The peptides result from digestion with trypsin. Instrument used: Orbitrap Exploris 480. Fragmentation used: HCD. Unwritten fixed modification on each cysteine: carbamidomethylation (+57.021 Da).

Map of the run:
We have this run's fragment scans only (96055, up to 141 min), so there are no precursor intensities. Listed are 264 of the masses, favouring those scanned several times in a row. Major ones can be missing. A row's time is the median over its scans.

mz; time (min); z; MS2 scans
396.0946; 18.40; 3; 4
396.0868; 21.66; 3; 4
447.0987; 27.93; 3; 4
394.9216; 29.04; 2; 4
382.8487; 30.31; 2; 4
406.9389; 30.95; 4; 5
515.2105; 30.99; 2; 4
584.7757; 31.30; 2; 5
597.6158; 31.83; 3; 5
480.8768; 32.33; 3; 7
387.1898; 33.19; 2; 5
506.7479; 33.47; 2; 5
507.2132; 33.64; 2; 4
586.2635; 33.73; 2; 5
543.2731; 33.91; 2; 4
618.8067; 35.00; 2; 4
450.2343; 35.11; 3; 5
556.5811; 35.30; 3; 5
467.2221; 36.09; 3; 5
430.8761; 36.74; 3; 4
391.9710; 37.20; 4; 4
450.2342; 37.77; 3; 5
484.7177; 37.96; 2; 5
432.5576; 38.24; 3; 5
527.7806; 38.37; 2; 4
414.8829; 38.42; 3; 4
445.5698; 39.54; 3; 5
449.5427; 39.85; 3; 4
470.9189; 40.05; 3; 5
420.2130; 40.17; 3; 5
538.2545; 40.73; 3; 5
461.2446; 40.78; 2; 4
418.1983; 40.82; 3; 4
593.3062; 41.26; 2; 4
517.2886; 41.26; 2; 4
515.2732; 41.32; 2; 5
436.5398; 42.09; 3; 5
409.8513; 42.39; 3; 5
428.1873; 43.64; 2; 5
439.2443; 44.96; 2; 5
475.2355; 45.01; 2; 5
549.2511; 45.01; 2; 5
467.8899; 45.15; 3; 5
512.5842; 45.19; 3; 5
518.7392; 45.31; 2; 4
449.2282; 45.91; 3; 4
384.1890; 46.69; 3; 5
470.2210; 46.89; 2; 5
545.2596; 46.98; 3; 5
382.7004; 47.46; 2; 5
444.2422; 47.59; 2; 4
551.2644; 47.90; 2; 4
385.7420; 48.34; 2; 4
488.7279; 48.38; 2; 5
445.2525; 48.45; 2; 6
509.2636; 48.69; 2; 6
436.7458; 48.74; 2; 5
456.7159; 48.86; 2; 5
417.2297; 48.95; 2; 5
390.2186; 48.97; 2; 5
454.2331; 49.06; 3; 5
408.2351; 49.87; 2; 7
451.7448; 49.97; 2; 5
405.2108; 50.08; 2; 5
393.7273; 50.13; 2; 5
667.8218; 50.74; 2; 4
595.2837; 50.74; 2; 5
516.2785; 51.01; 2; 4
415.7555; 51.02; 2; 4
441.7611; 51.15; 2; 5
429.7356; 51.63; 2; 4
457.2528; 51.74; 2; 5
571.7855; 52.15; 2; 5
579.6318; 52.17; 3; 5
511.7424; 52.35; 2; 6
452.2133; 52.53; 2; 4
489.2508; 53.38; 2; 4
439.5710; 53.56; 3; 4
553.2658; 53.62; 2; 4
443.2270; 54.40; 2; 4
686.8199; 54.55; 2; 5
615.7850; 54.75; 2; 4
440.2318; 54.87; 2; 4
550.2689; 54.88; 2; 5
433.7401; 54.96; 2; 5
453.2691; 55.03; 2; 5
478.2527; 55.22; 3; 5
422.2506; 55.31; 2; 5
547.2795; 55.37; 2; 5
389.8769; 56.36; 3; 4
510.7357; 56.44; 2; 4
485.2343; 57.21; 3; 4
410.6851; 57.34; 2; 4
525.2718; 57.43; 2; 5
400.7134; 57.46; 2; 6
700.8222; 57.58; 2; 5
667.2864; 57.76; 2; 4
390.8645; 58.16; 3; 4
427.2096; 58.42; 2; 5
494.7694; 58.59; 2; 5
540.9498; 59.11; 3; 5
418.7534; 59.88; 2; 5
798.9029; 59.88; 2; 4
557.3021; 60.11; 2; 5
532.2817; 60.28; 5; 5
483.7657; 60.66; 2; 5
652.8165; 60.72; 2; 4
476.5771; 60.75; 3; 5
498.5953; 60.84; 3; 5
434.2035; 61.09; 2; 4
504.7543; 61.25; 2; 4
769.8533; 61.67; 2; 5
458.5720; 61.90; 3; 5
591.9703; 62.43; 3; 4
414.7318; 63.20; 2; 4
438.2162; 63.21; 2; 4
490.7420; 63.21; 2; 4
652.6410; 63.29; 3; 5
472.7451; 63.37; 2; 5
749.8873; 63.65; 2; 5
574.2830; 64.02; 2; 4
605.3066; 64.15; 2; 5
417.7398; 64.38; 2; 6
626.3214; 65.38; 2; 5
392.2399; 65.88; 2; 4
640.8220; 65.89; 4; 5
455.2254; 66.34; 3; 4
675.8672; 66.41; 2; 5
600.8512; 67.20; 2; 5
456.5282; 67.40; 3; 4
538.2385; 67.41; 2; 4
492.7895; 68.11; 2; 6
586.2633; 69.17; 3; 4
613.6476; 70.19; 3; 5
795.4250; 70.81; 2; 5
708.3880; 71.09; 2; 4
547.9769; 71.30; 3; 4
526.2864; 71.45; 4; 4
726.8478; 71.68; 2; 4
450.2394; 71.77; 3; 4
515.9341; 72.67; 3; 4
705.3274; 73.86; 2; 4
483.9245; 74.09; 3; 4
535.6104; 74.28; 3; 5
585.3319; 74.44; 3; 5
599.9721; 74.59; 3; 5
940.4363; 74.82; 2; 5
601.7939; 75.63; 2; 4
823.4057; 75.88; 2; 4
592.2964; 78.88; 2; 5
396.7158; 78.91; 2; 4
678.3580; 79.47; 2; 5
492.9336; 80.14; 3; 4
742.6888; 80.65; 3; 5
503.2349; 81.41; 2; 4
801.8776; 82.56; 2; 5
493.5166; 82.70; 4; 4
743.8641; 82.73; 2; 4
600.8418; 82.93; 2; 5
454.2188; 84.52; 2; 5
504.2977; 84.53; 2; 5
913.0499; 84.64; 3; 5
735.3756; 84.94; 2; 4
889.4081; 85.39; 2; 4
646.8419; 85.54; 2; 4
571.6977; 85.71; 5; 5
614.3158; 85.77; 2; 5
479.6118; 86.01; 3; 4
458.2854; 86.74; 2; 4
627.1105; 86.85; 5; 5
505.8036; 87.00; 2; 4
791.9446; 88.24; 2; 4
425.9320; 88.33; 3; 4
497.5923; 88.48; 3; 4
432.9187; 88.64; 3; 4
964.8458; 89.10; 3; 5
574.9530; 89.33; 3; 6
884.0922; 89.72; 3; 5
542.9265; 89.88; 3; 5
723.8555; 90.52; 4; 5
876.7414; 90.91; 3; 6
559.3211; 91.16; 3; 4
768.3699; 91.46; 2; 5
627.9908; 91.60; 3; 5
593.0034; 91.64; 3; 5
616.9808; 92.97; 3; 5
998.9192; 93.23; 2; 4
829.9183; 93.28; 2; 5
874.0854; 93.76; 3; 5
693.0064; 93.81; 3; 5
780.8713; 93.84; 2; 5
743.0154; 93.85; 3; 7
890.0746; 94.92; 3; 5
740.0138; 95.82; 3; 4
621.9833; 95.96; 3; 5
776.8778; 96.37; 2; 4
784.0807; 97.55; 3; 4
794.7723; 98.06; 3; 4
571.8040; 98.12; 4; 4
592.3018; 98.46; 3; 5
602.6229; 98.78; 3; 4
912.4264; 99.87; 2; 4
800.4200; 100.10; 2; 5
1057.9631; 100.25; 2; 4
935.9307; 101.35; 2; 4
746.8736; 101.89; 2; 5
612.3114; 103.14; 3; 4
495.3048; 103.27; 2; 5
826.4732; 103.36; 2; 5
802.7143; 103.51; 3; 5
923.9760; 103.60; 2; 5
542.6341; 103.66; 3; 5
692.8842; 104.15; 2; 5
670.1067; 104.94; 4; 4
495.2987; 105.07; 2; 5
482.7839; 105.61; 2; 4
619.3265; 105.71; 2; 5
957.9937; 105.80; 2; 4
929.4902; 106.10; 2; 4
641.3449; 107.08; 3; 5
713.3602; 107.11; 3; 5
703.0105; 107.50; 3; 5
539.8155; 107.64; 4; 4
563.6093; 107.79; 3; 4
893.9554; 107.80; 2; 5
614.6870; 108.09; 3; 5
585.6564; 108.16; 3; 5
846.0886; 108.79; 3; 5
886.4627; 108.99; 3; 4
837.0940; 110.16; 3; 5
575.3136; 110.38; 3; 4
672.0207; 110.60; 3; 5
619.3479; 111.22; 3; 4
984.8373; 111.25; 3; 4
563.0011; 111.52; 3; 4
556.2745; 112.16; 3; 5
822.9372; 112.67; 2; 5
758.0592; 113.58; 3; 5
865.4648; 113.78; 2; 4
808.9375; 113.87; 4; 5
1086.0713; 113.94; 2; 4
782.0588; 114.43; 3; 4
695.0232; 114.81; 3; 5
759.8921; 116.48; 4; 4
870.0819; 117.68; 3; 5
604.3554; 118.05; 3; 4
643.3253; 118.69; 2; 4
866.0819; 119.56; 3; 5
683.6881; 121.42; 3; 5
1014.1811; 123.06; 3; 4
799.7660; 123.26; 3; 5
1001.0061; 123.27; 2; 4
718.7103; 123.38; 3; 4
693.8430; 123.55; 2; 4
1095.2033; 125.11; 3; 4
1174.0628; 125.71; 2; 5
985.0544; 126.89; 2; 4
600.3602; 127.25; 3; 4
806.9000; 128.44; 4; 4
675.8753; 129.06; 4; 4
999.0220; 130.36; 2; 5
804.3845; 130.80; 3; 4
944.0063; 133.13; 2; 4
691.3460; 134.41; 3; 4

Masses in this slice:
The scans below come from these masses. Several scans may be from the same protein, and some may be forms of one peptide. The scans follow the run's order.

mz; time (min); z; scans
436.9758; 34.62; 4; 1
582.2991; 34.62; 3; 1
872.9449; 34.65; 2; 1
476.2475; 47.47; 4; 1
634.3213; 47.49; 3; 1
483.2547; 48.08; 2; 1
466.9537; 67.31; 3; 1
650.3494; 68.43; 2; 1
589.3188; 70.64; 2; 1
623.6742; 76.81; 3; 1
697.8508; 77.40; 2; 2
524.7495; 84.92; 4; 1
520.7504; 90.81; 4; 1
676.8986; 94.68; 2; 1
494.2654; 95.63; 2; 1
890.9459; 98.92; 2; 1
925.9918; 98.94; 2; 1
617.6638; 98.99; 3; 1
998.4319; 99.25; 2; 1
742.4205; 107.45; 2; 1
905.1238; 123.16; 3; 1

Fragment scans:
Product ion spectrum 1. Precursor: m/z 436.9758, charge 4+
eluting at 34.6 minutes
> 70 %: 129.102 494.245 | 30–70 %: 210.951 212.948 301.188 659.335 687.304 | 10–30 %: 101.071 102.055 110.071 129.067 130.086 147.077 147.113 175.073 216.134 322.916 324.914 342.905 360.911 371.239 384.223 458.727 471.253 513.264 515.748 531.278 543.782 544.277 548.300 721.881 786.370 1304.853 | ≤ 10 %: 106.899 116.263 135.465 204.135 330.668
Fragment ions:
494.245,y9^2
129.102,y1-H2O
301.188,y3
659.335,b6
543.782,y10^2
458.727,y8^2
102.055,E immonium
147.077,a2
531.278,b5
101.071,Q immonium
130.086,y1-NH3
216.134,internal SK
147.113,y1
384.223,b4-H2O
175.073,b2
513.264,b5-H2O
204.135,y2
Putative peptide: SSKVEQVASRDEQPGK
Confidence in the match: 0.99

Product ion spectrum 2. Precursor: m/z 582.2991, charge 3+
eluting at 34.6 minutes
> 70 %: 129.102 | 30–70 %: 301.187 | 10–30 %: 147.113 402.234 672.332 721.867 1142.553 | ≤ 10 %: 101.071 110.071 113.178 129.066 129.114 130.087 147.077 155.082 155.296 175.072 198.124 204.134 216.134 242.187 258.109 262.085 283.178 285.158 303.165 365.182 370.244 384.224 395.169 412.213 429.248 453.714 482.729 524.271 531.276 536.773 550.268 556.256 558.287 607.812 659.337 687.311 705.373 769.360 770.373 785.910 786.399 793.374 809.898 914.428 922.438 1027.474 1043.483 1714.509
Same neutral mass as scan 1, at another charge and at about the same time. The peaks in common include that scan's b2, b5, b6, y1, y2 and y3.
Fragment ions:
129.102,y1-H2O
301.187,y3
721.867,y13^2
672.332,y12^2
147.113,y1
402.234,b4
303.165,b3
785.910,y14^2
175.072,b2
147.077,a2
130.087,y1-NH3
216.134,internal SK
607.812,y11^2
204.134,y2
659.337,b6
129.114,R immonium
384.224,b4-H2O
101.071,Q immonium
155.082,internal PG
283.178,y3-H2O
258.109,internal EQ
412.213,y4-NH3
285.158,b3-H2O
558.287,y5
531.276,b5
198.124,internal SK-H2O
429.248,y4
Putative peptide: SSKVEQVASRDEQPGK
Confidence in the match: 0.99

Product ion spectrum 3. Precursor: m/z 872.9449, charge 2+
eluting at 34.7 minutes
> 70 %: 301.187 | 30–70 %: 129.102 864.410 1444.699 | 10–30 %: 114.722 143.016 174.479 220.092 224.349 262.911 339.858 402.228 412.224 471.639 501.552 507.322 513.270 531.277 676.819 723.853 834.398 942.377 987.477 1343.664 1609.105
The same neutral mass as scan 2, in a different charge state and at about the same time. Recurring here: that scan's b4, b5 and y3.
Fragment ions:
301.187,y3
1444.699,b13
129.102,y1-H2O
987.477,y9
1343.664,y12
402.228,b4
412.224,y4-NH3
531.277,b5
513.270,b5-H2O
Putative peptide: SSKVEQVASRDEQPGK
Confidence in the match: 0.90

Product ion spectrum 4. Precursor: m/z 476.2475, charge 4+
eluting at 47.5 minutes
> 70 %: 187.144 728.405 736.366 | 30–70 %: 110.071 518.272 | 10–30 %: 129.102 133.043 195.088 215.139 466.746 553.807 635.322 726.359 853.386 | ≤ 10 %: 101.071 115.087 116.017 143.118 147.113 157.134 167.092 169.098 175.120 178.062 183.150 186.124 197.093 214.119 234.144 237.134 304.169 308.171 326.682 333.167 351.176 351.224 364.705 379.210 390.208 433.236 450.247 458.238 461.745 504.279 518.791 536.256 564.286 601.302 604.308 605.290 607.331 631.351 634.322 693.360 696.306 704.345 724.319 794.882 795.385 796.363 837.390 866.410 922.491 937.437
Fragment ions:
728.405,y8
110.071,H immonium
518.272,y6
635.322,b7
133.043,C(cam) immonium
195.088,internal HG
553.807,y12^2
726.359,y16^2
364.705,y8^2
186.124,a2
167.092,internal HG-CO
308.171,y10^3
214.119,b2
795.385,y17^2 isotope
631.351,y7
461.745,y10^2
379.210,internal ALGH
237.134,internal VH
390.208,y4
175.120,y1
922.491,y10
433.236,y9^2
794.882,y17^2
351.176,internal NVH
866.410,b9
197.093,b2-NH3
564.286,b6
601.302,y19^3
450.247,b4
634.322,precursor^3
607.331,a7
Putative peptide: VNVHGGACALGHPIGASGAR picked at isotope +1
Confidence in the match: 0.99

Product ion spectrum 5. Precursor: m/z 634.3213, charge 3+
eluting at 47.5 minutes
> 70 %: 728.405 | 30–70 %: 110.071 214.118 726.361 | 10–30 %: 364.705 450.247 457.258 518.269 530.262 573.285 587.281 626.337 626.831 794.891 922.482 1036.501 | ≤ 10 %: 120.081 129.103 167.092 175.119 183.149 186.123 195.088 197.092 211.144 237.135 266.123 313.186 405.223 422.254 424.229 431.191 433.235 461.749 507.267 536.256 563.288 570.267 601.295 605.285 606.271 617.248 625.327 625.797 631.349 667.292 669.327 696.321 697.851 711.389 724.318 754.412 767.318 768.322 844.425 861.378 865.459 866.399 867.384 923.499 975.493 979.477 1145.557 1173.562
Fragment ions:
728.405,y8
110.071,H immonium
726.361,y16^2
214.118,b2
1036.501,b11
794.891,y17^2
518.269,y6
364.705,y8^2
587.281,b12^2
450.247,b4
922.482,y10
530.262,y17^3
631.349,y7
167.092,internal HG-CO
175.119,y1
422.254,a4
1173.562,b12
979.477,b10
865.459,y9
866.399,b9
697.851,y15^2
183.149,internal PI-CO
433.235,y9^2
313.186,b3
195.088,internal HG
563.288,y18^3
461.749,y10^2
237.135,internal VH
844.425,y18^2
507.267,b5
405.223,internal LGHP
186.123,a2
424.229,y9-H2O^2
211.144,internal PI
1145.557,a12
197.092,b2-NH3
Putative peptide: VNVHGGACALGHPIGASGAR
Confidence in the match: 0.99

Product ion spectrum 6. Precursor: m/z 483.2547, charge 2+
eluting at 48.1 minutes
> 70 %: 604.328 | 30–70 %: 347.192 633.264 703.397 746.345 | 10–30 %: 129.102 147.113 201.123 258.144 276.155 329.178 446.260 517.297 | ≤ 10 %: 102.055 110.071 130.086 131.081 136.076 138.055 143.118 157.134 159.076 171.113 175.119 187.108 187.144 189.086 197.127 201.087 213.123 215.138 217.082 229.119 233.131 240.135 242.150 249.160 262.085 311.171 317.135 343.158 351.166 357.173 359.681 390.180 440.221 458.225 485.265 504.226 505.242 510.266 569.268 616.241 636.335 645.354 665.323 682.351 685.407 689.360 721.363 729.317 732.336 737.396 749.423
Fragment ions:
258.144,y2-H2O
147.113,y1
129.102,y1-H2O
276.155,y2
201.123,a2
102.055,E immonium
510.266,y4
110.071,H immonium
737.396,y6
130.086,y1-NH3
229.119,b2
343.158,b3
Putative peptide: DLNLPHEK
Confidence in the match: 0.75
Likely also present: M[Oxidation]NKNELVSAVAEK, 3+, precursor 483.58. Ions: b2 262.085, y3 347.192, b3 390.180, y4 446.260, b4 504.226, y5 517.297, y6 604.328, b5 633.264, y7 703.397, b6 746.345

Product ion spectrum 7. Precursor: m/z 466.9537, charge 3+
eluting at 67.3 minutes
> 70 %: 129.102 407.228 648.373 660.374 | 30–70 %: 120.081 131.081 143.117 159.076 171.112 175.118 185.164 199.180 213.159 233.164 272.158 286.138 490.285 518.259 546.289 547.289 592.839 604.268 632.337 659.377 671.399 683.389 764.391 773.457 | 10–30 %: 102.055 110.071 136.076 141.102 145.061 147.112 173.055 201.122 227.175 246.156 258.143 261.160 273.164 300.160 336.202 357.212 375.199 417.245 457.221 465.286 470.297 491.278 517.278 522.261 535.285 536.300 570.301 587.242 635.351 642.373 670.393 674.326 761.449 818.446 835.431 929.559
Fragment ions:
120.081,F immonium
490.285,y4
175.118,y1
929.559,y8
201.122,a2
465.286,y8^2
357.212,b3
470.297,b4
Putative peptide: LDKIPTLKPAFR
Confidence in the match: 0.90
Likely also present: DGLIQPYK, 2+, precursor 467.26. Ions: y1 147.112, b2 173.055, b3 286.138, y3 407.228, y4 535.285, y5 648.373

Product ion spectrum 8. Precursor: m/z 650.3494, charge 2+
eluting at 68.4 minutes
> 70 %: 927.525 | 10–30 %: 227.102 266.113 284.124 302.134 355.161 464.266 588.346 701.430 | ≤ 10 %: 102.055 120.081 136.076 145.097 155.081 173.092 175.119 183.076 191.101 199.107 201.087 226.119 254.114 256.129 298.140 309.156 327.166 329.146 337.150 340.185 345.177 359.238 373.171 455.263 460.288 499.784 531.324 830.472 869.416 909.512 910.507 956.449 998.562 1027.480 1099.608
Fragment ions:
927.525,y9
284.124,b3-H2O
464.266,y9^2
588.346,y6
701.430,y7
302.134,b3
355.161,b4-H2O
227.102,internal PE
173.092,a2
998.562,y10
201.087,b2
830.472,y8
183.076,b2-H2O
1099.608,y11
102.055,a1
340.185,internal PEL
373.171,b4
175.119,y1
199.107,internal PE-CO
531.324,y5
460.288,y4
499.784,y10^2
345.177,a4
298.140,internal APE
910.507,y9-NH3
909.512,y9-H2O
455.263,y9-H2O^2
359.238,y3
Putative peptide: EATAPELGATAIR
Confidence in the match: 0.99

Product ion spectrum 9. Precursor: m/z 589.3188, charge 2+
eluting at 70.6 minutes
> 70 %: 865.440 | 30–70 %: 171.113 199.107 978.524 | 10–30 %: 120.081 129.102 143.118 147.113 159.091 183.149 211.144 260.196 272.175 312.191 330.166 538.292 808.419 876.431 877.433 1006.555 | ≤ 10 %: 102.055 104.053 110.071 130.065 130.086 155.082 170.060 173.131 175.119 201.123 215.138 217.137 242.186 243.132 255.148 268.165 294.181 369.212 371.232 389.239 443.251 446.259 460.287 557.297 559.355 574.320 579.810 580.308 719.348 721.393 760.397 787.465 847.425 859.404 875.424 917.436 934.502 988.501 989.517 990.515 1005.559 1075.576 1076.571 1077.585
Fragment ions:
865.440,y8
171.113,a2
978.524,y9
199.107,b2
183.149,internal PI-CO
538.292,y10^2
260.196,y2
147.113,y1
129.102,y1-H2O
808.419,y7
312.191,b3
211.144,internal PI
120.081,F immonium
721.393,y6
446.259,y4
130.086,y1-NH3
389.239,y3
1076.571,y10 isotope
917.436,b9
1075.576,y10
215.138,internal EL-CO
369.212,b4
580.308,precursor-NH3^2
847.425,y8-H2O
574.320,y5
371.232,y3-H2O
294.181,b3-H2O
243.132,internal EL
102.055,E immonium
557.297,y5-NH3
268.165,internal PIG
579.810,precursor-H2O^2
242.186,y2-H2O
Putative peptide: TPIGSFQGELK picked at isotope +1
Confidence in the match: 0.99

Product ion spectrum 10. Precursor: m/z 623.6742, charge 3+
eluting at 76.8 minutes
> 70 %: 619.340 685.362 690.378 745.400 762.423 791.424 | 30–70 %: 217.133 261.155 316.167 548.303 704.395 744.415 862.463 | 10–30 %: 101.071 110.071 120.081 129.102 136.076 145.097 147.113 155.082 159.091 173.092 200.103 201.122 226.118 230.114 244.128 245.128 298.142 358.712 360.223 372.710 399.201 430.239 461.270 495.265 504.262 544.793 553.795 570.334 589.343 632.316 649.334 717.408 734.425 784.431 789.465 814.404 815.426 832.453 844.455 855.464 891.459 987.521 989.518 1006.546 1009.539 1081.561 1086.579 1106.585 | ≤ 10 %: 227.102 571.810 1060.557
Fragment ions:
619.340,y6
745.400,b8-NH3
791.424,y8
690.378,y7
762.423,b8
862.463,y9
548.303,y5
217.133,internal PF-CO
261.155,y2
316.167,b7-H2O^2
744.415,b8-H2O
1106.585,y11
632.316,b7-NH3
245.128,internal PF
1009.539,y10
129.102,y1-H2O
989.518,b10-NH3
145.097,internal AT-CO
372.710,b8-H2O^2
173.092,internal AT
553.795,y11^2
155.082,internal AT-H2O
147.113,y1
461.270,y4
244.128,y2-NH3
101.071,a1
649.334,b7
734.425,a8
360.223,y3
201.122,internal TV
200.103,b2
120.081,F immonium
495.265,b10-NH3^2
844.455,y9-H2O
504.262,b5-NH3
1006.546,b10
430.239,b9^2
544.793,y11-H2O^2
110.071,H immonium
230.114,internal AAS
1060.557,b11-NH3
Putative peptide: QAAIHAGLPFATAASTVNK picked at isotope +1
Confidence in the match: 0.99

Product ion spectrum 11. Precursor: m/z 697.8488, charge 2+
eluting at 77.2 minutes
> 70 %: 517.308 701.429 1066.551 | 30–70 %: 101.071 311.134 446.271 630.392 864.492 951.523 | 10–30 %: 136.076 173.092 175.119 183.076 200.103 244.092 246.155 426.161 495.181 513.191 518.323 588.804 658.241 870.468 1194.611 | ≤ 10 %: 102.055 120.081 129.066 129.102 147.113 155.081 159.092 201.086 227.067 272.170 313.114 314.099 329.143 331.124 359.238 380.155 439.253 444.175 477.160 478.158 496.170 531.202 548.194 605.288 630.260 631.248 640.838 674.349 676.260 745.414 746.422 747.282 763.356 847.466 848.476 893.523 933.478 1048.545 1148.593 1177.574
Fragment ions:
701.429,y7
517.308,y5
1066.551,y10
630.392,y6
864.492,y8
951.523,y9
101.071,Q immonium
311.134,b3-H2O
446.271,y4
136.076,Y immonium
513.191,b5-H2O
183.076,b2-H2O
175.119,y1
426.161,b4-H2O
244.092,internal QD
1194.611,y11
173.092,a2
200.103,internal AQ
588.804,y11-H2O^2
246.155,y2
359.238,y3
329.143,b3
201.086,b2
313.114,internal QDS-H2O
1177.574,y11-NH3
102.055,a1
847.466,y8-NH3
331.124,internal QDS
531.202,b5
676.260,b6-H2O
1048.545,y10-H2O
444.175,b4
Putative peptide: EAQDSYAIASLAR
Confidence in the match: 0.99

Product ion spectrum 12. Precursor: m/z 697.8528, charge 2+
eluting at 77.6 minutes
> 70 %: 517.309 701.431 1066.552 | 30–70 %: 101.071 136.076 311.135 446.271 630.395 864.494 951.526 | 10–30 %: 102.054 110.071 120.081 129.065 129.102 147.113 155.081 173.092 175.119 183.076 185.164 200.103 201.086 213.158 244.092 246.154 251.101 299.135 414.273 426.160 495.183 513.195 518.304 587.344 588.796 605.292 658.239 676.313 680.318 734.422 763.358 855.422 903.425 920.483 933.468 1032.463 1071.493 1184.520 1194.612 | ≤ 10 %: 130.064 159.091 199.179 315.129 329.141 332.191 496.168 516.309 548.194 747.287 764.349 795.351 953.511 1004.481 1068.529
The same precursor as scan 11 and at about the same time. Recurring here: that scan's y4, y5, y6, y7, y8, y9, y10 and y11.
Fragment ions:
701.431,y7
1066.552,y10
517.309,y5
864.494,y8
630.395,y6
136.076,Y immonium
101.071,Q immonium
951.526,y9
311.135,b3-H2O
446.271,y4
183.076,b2-H2O
200.103,internal AQ
175.119,y1
513.195,b5-H2O
244.092,internal QD
173.092,a2
426.160,b4-H2O
1194.612,y11
246.154,y2
201.086,b2
102.054,a1
251.101,internal SY
747.287,b7-H2O
315.129,internal AQD
Putative peptide: EAQDSYAIASLAR
Confidence in the match: 0.99

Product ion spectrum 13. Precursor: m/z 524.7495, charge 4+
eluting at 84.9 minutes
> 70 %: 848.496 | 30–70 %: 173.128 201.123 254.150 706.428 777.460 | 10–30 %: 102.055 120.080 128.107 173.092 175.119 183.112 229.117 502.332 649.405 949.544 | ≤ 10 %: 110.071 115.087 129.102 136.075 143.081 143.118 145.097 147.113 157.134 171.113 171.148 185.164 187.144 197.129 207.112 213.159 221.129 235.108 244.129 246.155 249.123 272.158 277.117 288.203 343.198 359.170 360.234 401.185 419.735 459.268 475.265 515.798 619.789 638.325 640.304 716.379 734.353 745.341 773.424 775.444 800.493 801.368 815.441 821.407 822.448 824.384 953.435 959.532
Fragment ions:
120.080,F immonium
175.119,y1
102.055,E immonium
171.148,a2
136.075,Y immonium
824.384,y7
475.265,y4
638.325,y5
110.071,H immonium
953.435,y8
619.789,y11^2
745.341,b6
360.234,y3
Putative peptide: VVDHM[Oxidation]FLDGLEDAYDKGR
Confidence in the match: 0.90

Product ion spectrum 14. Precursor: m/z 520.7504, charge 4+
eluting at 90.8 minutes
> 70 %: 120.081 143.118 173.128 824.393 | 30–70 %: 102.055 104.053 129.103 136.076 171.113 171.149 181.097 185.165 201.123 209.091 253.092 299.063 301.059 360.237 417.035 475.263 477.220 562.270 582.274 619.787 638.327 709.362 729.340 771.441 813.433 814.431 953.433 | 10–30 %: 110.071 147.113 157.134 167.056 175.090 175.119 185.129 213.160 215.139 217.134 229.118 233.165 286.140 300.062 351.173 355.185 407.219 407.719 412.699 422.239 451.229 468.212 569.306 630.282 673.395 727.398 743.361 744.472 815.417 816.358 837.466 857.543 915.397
Relative to scan 13, this peptide measures about 16.00 Da lighter. Shared peaks include scan 13's y1, y3, y4, y5, y7, y8 and y11^2. Shifted by that mass: scan 13's b6 to 729.340.
Fragment ions:
120.081,F immonium
143.118,internal GL-CO
824.393,y7
171.149,a2
729.340,b6
201.123,internal LD-CO
104.053,M immonium
136.076,Y immonium
953.433,y8
638.327,y5
475.263,y4
709.362,y6
619.787,y11^2
477.220,y8^2
102.055,E immonium
582.274,b5
253.092,internal DH
562.270,y10^2
171.113,internal GL
360.237,y3
175.119,y1
468.212,y8-H2O^2
110.071,H immonium
355.185,y6^2
229.118,internal LD
451.229,b4
286.140,internal LDG
412.699,y7^2
Putative peptide: VVDHMFLDGLEDAYDKGR
Confidence in the match: 0.99

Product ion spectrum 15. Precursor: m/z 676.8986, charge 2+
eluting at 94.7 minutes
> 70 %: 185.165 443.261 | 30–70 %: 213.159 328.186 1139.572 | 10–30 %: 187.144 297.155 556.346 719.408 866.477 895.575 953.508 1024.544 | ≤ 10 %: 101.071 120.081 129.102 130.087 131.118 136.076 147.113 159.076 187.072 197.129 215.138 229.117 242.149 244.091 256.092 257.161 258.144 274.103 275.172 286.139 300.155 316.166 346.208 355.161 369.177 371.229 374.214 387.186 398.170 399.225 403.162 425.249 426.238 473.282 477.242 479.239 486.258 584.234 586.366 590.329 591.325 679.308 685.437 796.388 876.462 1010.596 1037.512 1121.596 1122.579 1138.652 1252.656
Fragment ions:
895.575,y9
187.144,a2
101.071,Q immonium
1010.596,y10
215.138,b2
685.437,y7
586.366,y6
1138.652,y11
473.282,y5
197.129,b2-H2O
374.214,y4
Putative peptide: TLQDPIVIVGAAR
Confidence in the match: 0.90
Likely also present: VLDASFYLPAQK, 2+, precursor 676.36. Ions: y1 147.113, b2 213.159, y2 275.172, b3 328.186, y3 346.208, b4 399.225, y4 443.261, b5 486.258, y5 556.346, y6 719.408, b7 796.388, y7 866.477, y8 953.508, y9 1024.544, y10 1139.572, y11 1252.656

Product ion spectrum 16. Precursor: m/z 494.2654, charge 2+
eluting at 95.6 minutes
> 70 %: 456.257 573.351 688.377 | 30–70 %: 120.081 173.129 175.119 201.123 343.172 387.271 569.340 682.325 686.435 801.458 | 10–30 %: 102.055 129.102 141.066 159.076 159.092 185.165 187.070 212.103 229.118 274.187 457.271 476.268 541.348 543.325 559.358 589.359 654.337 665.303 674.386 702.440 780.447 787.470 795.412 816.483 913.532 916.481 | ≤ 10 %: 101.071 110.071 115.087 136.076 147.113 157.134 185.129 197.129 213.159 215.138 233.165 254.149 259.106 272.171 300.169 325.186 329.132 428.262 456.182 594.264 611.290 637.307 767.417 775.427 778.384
Fragment ions:
573.351,y4
688.377,y5
175.119,y1
387.271,y3
801.458,y6
187.070,b2
159.092,W immonium
159.076,a2
916.481,y7
274.187,y2
Putative peptide: ADIDWLVR
Confidence in the match: 0.99
Likely also present: RADLIPNLIETVK, 3+, precursor 494.63. Ions: y1 147.113, b3 343.172, b4 456.257, y4 476.268, b5 569.340, y6 702.440, y7 816.483, y8 913.532

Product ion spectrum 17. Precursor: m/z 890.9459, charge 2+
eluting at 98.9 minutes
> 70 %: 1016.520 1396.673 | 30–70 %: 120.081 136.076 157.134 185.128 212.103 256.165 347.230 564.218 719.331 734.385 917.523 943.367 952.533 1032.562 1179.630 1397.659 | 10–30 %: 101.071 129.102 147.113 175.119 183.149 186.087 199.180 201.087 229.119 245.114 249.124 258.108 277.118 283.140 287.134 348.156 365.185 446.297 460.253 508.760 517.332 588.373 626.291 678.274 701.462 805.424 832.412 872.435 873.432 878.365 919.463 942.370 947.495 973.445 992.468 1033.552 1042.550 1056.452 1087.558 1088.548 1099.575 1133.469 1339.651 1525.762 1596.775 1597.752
Fragment ions:
1396.673,y13
1179.630,y11
185.128,b2
157.134,a2
1032.562,y10
347.230,y3
256.165,b3
120.081,F immonium
917.523,y9
147.113,y1
588.373,y6
129.102,y1-H2O
701.462,y7
1596.775,y15
446.297,y4
517.332,y5
1339.651,y12
258.108,internal AEG
Putative peptide: AIAEGCFDSEIAAVTVK
Confidence in the match: 0.99

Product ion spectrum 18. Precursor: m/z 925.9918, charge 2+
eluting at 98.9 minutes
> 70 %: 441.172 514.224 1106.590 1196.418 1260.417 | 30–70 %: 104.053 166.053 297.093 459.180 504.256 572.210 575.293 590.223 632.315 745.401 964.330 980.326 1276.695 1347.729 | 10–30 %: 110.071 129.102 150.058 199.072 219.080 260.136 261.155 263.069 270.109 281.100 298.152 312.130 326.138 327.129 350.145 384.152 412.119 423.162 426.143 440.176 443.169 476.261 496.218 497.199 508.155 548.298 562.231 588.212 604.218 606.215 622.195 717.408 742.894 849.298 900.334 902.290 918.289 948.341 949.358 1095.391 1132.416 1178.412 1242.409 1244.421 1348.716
Fragment ions:
1106.590,y11
166.053,b2-NH3
745.401,b8
504.256,b5
1276.695,y13
632.315,b7
575.293,b6
1347.729,y14
261.155,y2
110.071,H immonium
717.408,a8
742.894,y15^2
476.261,a5
129.102,y1-H2O
548.298,y5
Putative peptide: [Gln->pyro-Glu]-QAAIHAGLPFATAASTVNK
Confidence in the match: 0.90
Likely also present: ESAGGGMPGGM[Oxidation]GGMGGMDMM[Oxidation], 2+, precursor 925.32. Ions: y2 297.093, y3 412.119, b6 459.180, b7 590.223, y9 902.290, y13 1260.417

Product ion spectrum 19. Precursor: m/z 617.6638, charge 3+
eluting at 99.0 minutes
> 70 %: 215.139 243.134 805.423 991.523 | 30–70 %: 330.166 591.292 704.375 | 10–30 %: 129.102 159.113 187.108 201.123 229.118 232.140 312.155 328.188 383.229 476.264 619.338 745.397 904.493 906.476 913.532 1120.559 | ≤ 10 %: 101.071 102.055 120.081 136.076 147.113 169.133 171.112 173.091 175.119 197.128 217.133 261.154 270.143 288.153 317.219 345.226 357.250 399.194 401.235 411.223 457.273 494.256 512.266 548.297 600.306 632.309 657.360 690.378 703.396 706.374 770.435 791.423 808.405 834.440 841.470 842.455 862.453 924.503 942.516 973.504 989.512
The same neutral mass as scan 18, in a different charge state and at about the same time. Recurring here: scan 18's b7, b8, y2 and y5.
Fragment ions:
991.523,y10-H2O
745.397,b8
619.338,y6
129.102,y1-H2O
120.081,F immonium
989.512,b10
791.423,y8
690.378,y7
147.113,y1
548.297,y5
288.153,b6^2
632.309,b7
862.453,y9
842.455,b9
101.071,Q immonium
261.154,y2
Putative peptide: [Gln->pyro-Glu]-QAAIHAGLPFATAASTVNK
Confidence in the match: 0.99
Likely also present: LESVTLDMLGR, 2+, precursor 617.33. Ions: y1 175.119, y2 232.140, b2 243.134, b3 330.166, y4 476.264, y5 591.292, y6 704.375, y7 805.423, y8 904.493, y10 1120.559

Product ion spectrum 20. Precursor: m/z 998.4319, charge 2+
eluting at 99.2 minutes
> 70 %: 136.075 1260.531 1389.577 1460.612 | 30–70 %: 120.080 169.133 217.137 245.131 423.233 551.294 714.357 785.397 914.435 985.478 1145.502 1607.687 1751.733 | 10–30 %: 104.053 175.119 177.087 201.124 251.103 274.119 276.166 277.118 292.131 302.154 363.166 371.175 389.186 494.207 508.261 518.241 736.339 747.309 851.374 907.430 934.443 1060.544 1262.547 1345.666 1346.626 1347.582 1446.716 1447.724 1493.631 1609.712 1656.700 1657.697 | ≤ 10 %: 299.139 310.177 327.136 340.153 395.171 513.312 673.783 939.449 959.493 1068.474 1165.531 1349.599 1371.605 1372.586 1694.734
Fragment ions:
136.075,Y immonium
1389.577,y11
1460.612,y12
1260.531,y10
1145.502,y9
785.397,y6
217.137,a2
551.294,y4
914.435,y7
714.357,y5
985.478,y8
120.080,F immonium
1607.687,y13
1751.733,y15
423.233,y3
245.131,b2
276.166,y2
175.119,y1
302.154,b3
292.131,internal YQ
363.166,internal AYQ
371.175,b4-H2O
104.053,M immonium
389.186,b4
851.374,b8
736.339,b7
518.241,b5-H2O
1694.734,y14
Putative peptide: LMGSFAEDCAEAYQFTR
Confidence in the match: 0.99

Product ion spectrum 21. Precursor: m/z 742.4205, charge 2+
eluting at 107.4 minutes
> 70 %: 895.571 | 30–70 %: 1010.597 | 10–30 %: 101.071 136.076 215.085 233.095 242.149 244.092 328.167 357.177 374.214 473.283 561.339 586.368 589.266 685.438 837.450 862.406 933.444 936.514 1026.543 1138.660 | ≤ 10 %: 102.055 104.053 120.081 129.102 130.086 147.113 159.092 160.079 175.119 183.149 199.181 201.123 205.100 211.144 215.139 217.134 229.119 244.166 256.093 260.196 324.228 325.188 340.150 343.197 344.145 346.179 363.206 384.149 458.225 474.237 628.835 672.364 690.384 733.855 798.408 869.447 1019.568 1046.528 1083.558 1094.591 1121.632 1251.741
Relative to scan 15, the neutral mass is about 131.04 Da heavier. The peaks in common include scan 15's y4, y5, y6, y7, y9, y10 and y11. Moved by the same mass: that scan's b2 to 346.179 (b3 here).
Fragment ions:
895.571,y9
1010.597,y10
1138.660,y11
233.095,b2
328.167,b3-H2O
215.085,b2-H2O
357.177,internal LQD
586.368,y6
685.438,y7
242.149,internal LQ
589.266,b5
244.092,internal QD
374.214,y4
473.283,y5
101.071,Q immonium
205.100,a2
183.149,internal PI-CO
1251.741,y12
211.144,internal PI
104.053,M immonium
1121.632,y11-NH3
325.188,internal TLQ-H2O
474.237,b4
175.119,y1
215.139,internal TL
458.225,internal TLQD
346.179,b3
343.197,internal TLQ
Putative peptide: MTLQDPIVIVGAAR
Confidence in the match: 0.99
Likely also present: GTDGAM[Oxidation]VFEPGFLK, 2+, precursor 742.86. Ions: y1 147.113, y2 260.196, y5 561.339, y6 690.384, y7 837.450, y8 936.514, y9 1083.558

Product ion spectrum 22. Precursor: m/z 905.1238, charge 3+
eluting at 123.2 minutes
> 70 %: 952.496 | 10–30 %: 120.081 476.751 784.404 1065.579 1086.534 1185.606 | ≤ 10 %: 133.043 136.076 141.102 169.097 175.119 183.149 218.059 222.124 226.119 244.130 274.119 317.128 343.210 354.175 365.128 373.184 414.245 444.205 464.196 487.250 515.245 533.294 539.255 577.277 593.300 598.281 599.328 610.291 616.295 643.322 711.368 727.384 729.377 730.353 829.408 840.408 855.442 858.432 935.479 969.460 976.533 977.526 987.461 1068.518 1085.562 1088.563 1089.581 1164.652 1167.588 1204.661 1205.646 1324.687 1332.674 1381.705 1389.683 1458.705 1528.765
Fragment ions:
952.496,y10
476.751,y10^2
1065.579,y11
1185.606,b12
1086.534,b11
784.404,y8
120.081,F immonium
711.368,b8-H2O
343.210,y3
987.461,b10
599.328,y6
515.245,b6
855.442,y9
533.294,y11^2
133.043,C(cam) immonium
414.245,y4
616.295,b7
1167.588,b12-H2O
226.119,b3-H2O
858.432,b9
598.281,b7-H2O
1164.652,y12
729.377,b8
1381.705,y14
444.205,b5
935.479,y10-NH3
1068.518,b11-H2O
365.128,internal FGC
244.130,b3
317.128,internal GCV
1332.674,b13
141.102,internal PA-CO
169.097,internal PA
1528.765,y15
727.384,y7
218.059,internal GC
175.119,y1
464.196,internal VFGC
1389.683,b14
969.460,b10-H2O
840.408,b9-H2O
354.175,internal PAGQ
539.255,internal PAGQGQ
1324.687,y13
487.250,a6
Putative peptide: SGVEAATIEEVVFGCVLPAGQGQAPAR
Confidence in the match: 0.99

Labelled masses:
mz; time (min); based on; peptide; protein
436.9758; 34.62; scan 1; SSKVEQVASRDEQPGK; Beta-ketothiolase (Q1M7K3)
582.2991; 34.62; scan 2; SSKVEQVASRDEQPGK; Beta-ketothiolase (Q1M7K3)
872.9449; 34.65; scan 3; SSKVEQVASRDEQPGK; Beta-ketothiolase (Q1M7K3)
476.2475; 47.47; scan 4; VNVHGGACALGHPIGASGAR picked at isotope +1; Beta-ketothiolase (Q1M7K3)
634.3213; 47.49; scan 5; VNVHGGACALGHPIGASGAR; Beta-ketothiolase (Q1M7K3)
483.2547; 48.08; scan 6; DLNLPHEK (uncertain); Beta-ketothiolase (Q1M7K3), if the peptide is right
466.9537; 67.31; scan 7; LDKIPTLKPAFR; Beta-ketothiolase (Q1M7K3)
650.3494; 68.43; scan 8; EATAPELGATAIR; Beta-ketothiolase (Q1M7K3)
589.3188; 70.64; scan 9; TPIGSFQGELK picked at isotope +1; Beta-ketothiolase (Q1M7K3)
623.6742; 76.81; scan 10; QAAIHAGLPFATAASTVNK picked at isotope +1; Beta-ketothiolase (Q1M7K3)
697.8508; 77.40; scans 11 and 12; EAQDSYAIASLAR; Beta-ketothiolase (Q1M7K3)
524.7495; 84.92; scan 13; VVDHM[Oxidation]FLDGLEDAYDKGR; Beta-ketothiolase (Q1M7K3)
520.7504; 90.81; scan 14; VVDHMFLDGLEDAYDKGR; Beta-ketothiolase (Q1M7K3)
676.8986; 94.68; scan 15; TLQDPIVIVGAAR; Beta-ketothiolase (Q1M7K3)
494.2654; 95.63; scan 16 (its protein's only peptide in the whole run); ADIDWLVR; Acetyltransferase (Q1MB60) (rests on one peptide)
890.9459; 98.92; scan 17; AIAEGCFDSEIAAVTVK; Beta-ketothiolase (Q1M7K3)
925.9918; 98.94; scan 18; [Gln->pyro-Glu]-QAAIHAGLPFATAASTVNK; Beta-ketothiolase (Q1M7K3)
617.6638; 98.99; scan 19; [Gln->pyro-Glu]-QAAIHAGLPFATAASTVNK; Beta-ketothiolase (Q1M7K3)
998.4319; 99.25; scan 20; LMGSFAEDCAEAYQFTR; Beta-ketothiolase (Q1M7K3)
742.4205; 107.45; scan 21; MTLQDPIVIVGAAR; Beta-ketothiolase (Q1M7K3)
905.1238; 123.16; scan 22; SGVEAATIEEVVFGCVLPAGQGQAPAR; Beta-ketothiolase (Q1M7K3)

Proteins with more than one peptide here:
- Scans 1, 2, 3, 4, 5, 7, 8, 9, 10, 11, 12, 13, 14, 15, 17, 18, 19, 20, 21 and 22: 13 peptides of Beta-ketothiolase (pRL100301, Q1M7K3, Rhizobium johnstonii). These scans cover residues 1-38, 44-89, 142-189, 193-225, 228-239 and 340-359 of its 395 residues. Scan 6 may belong here too.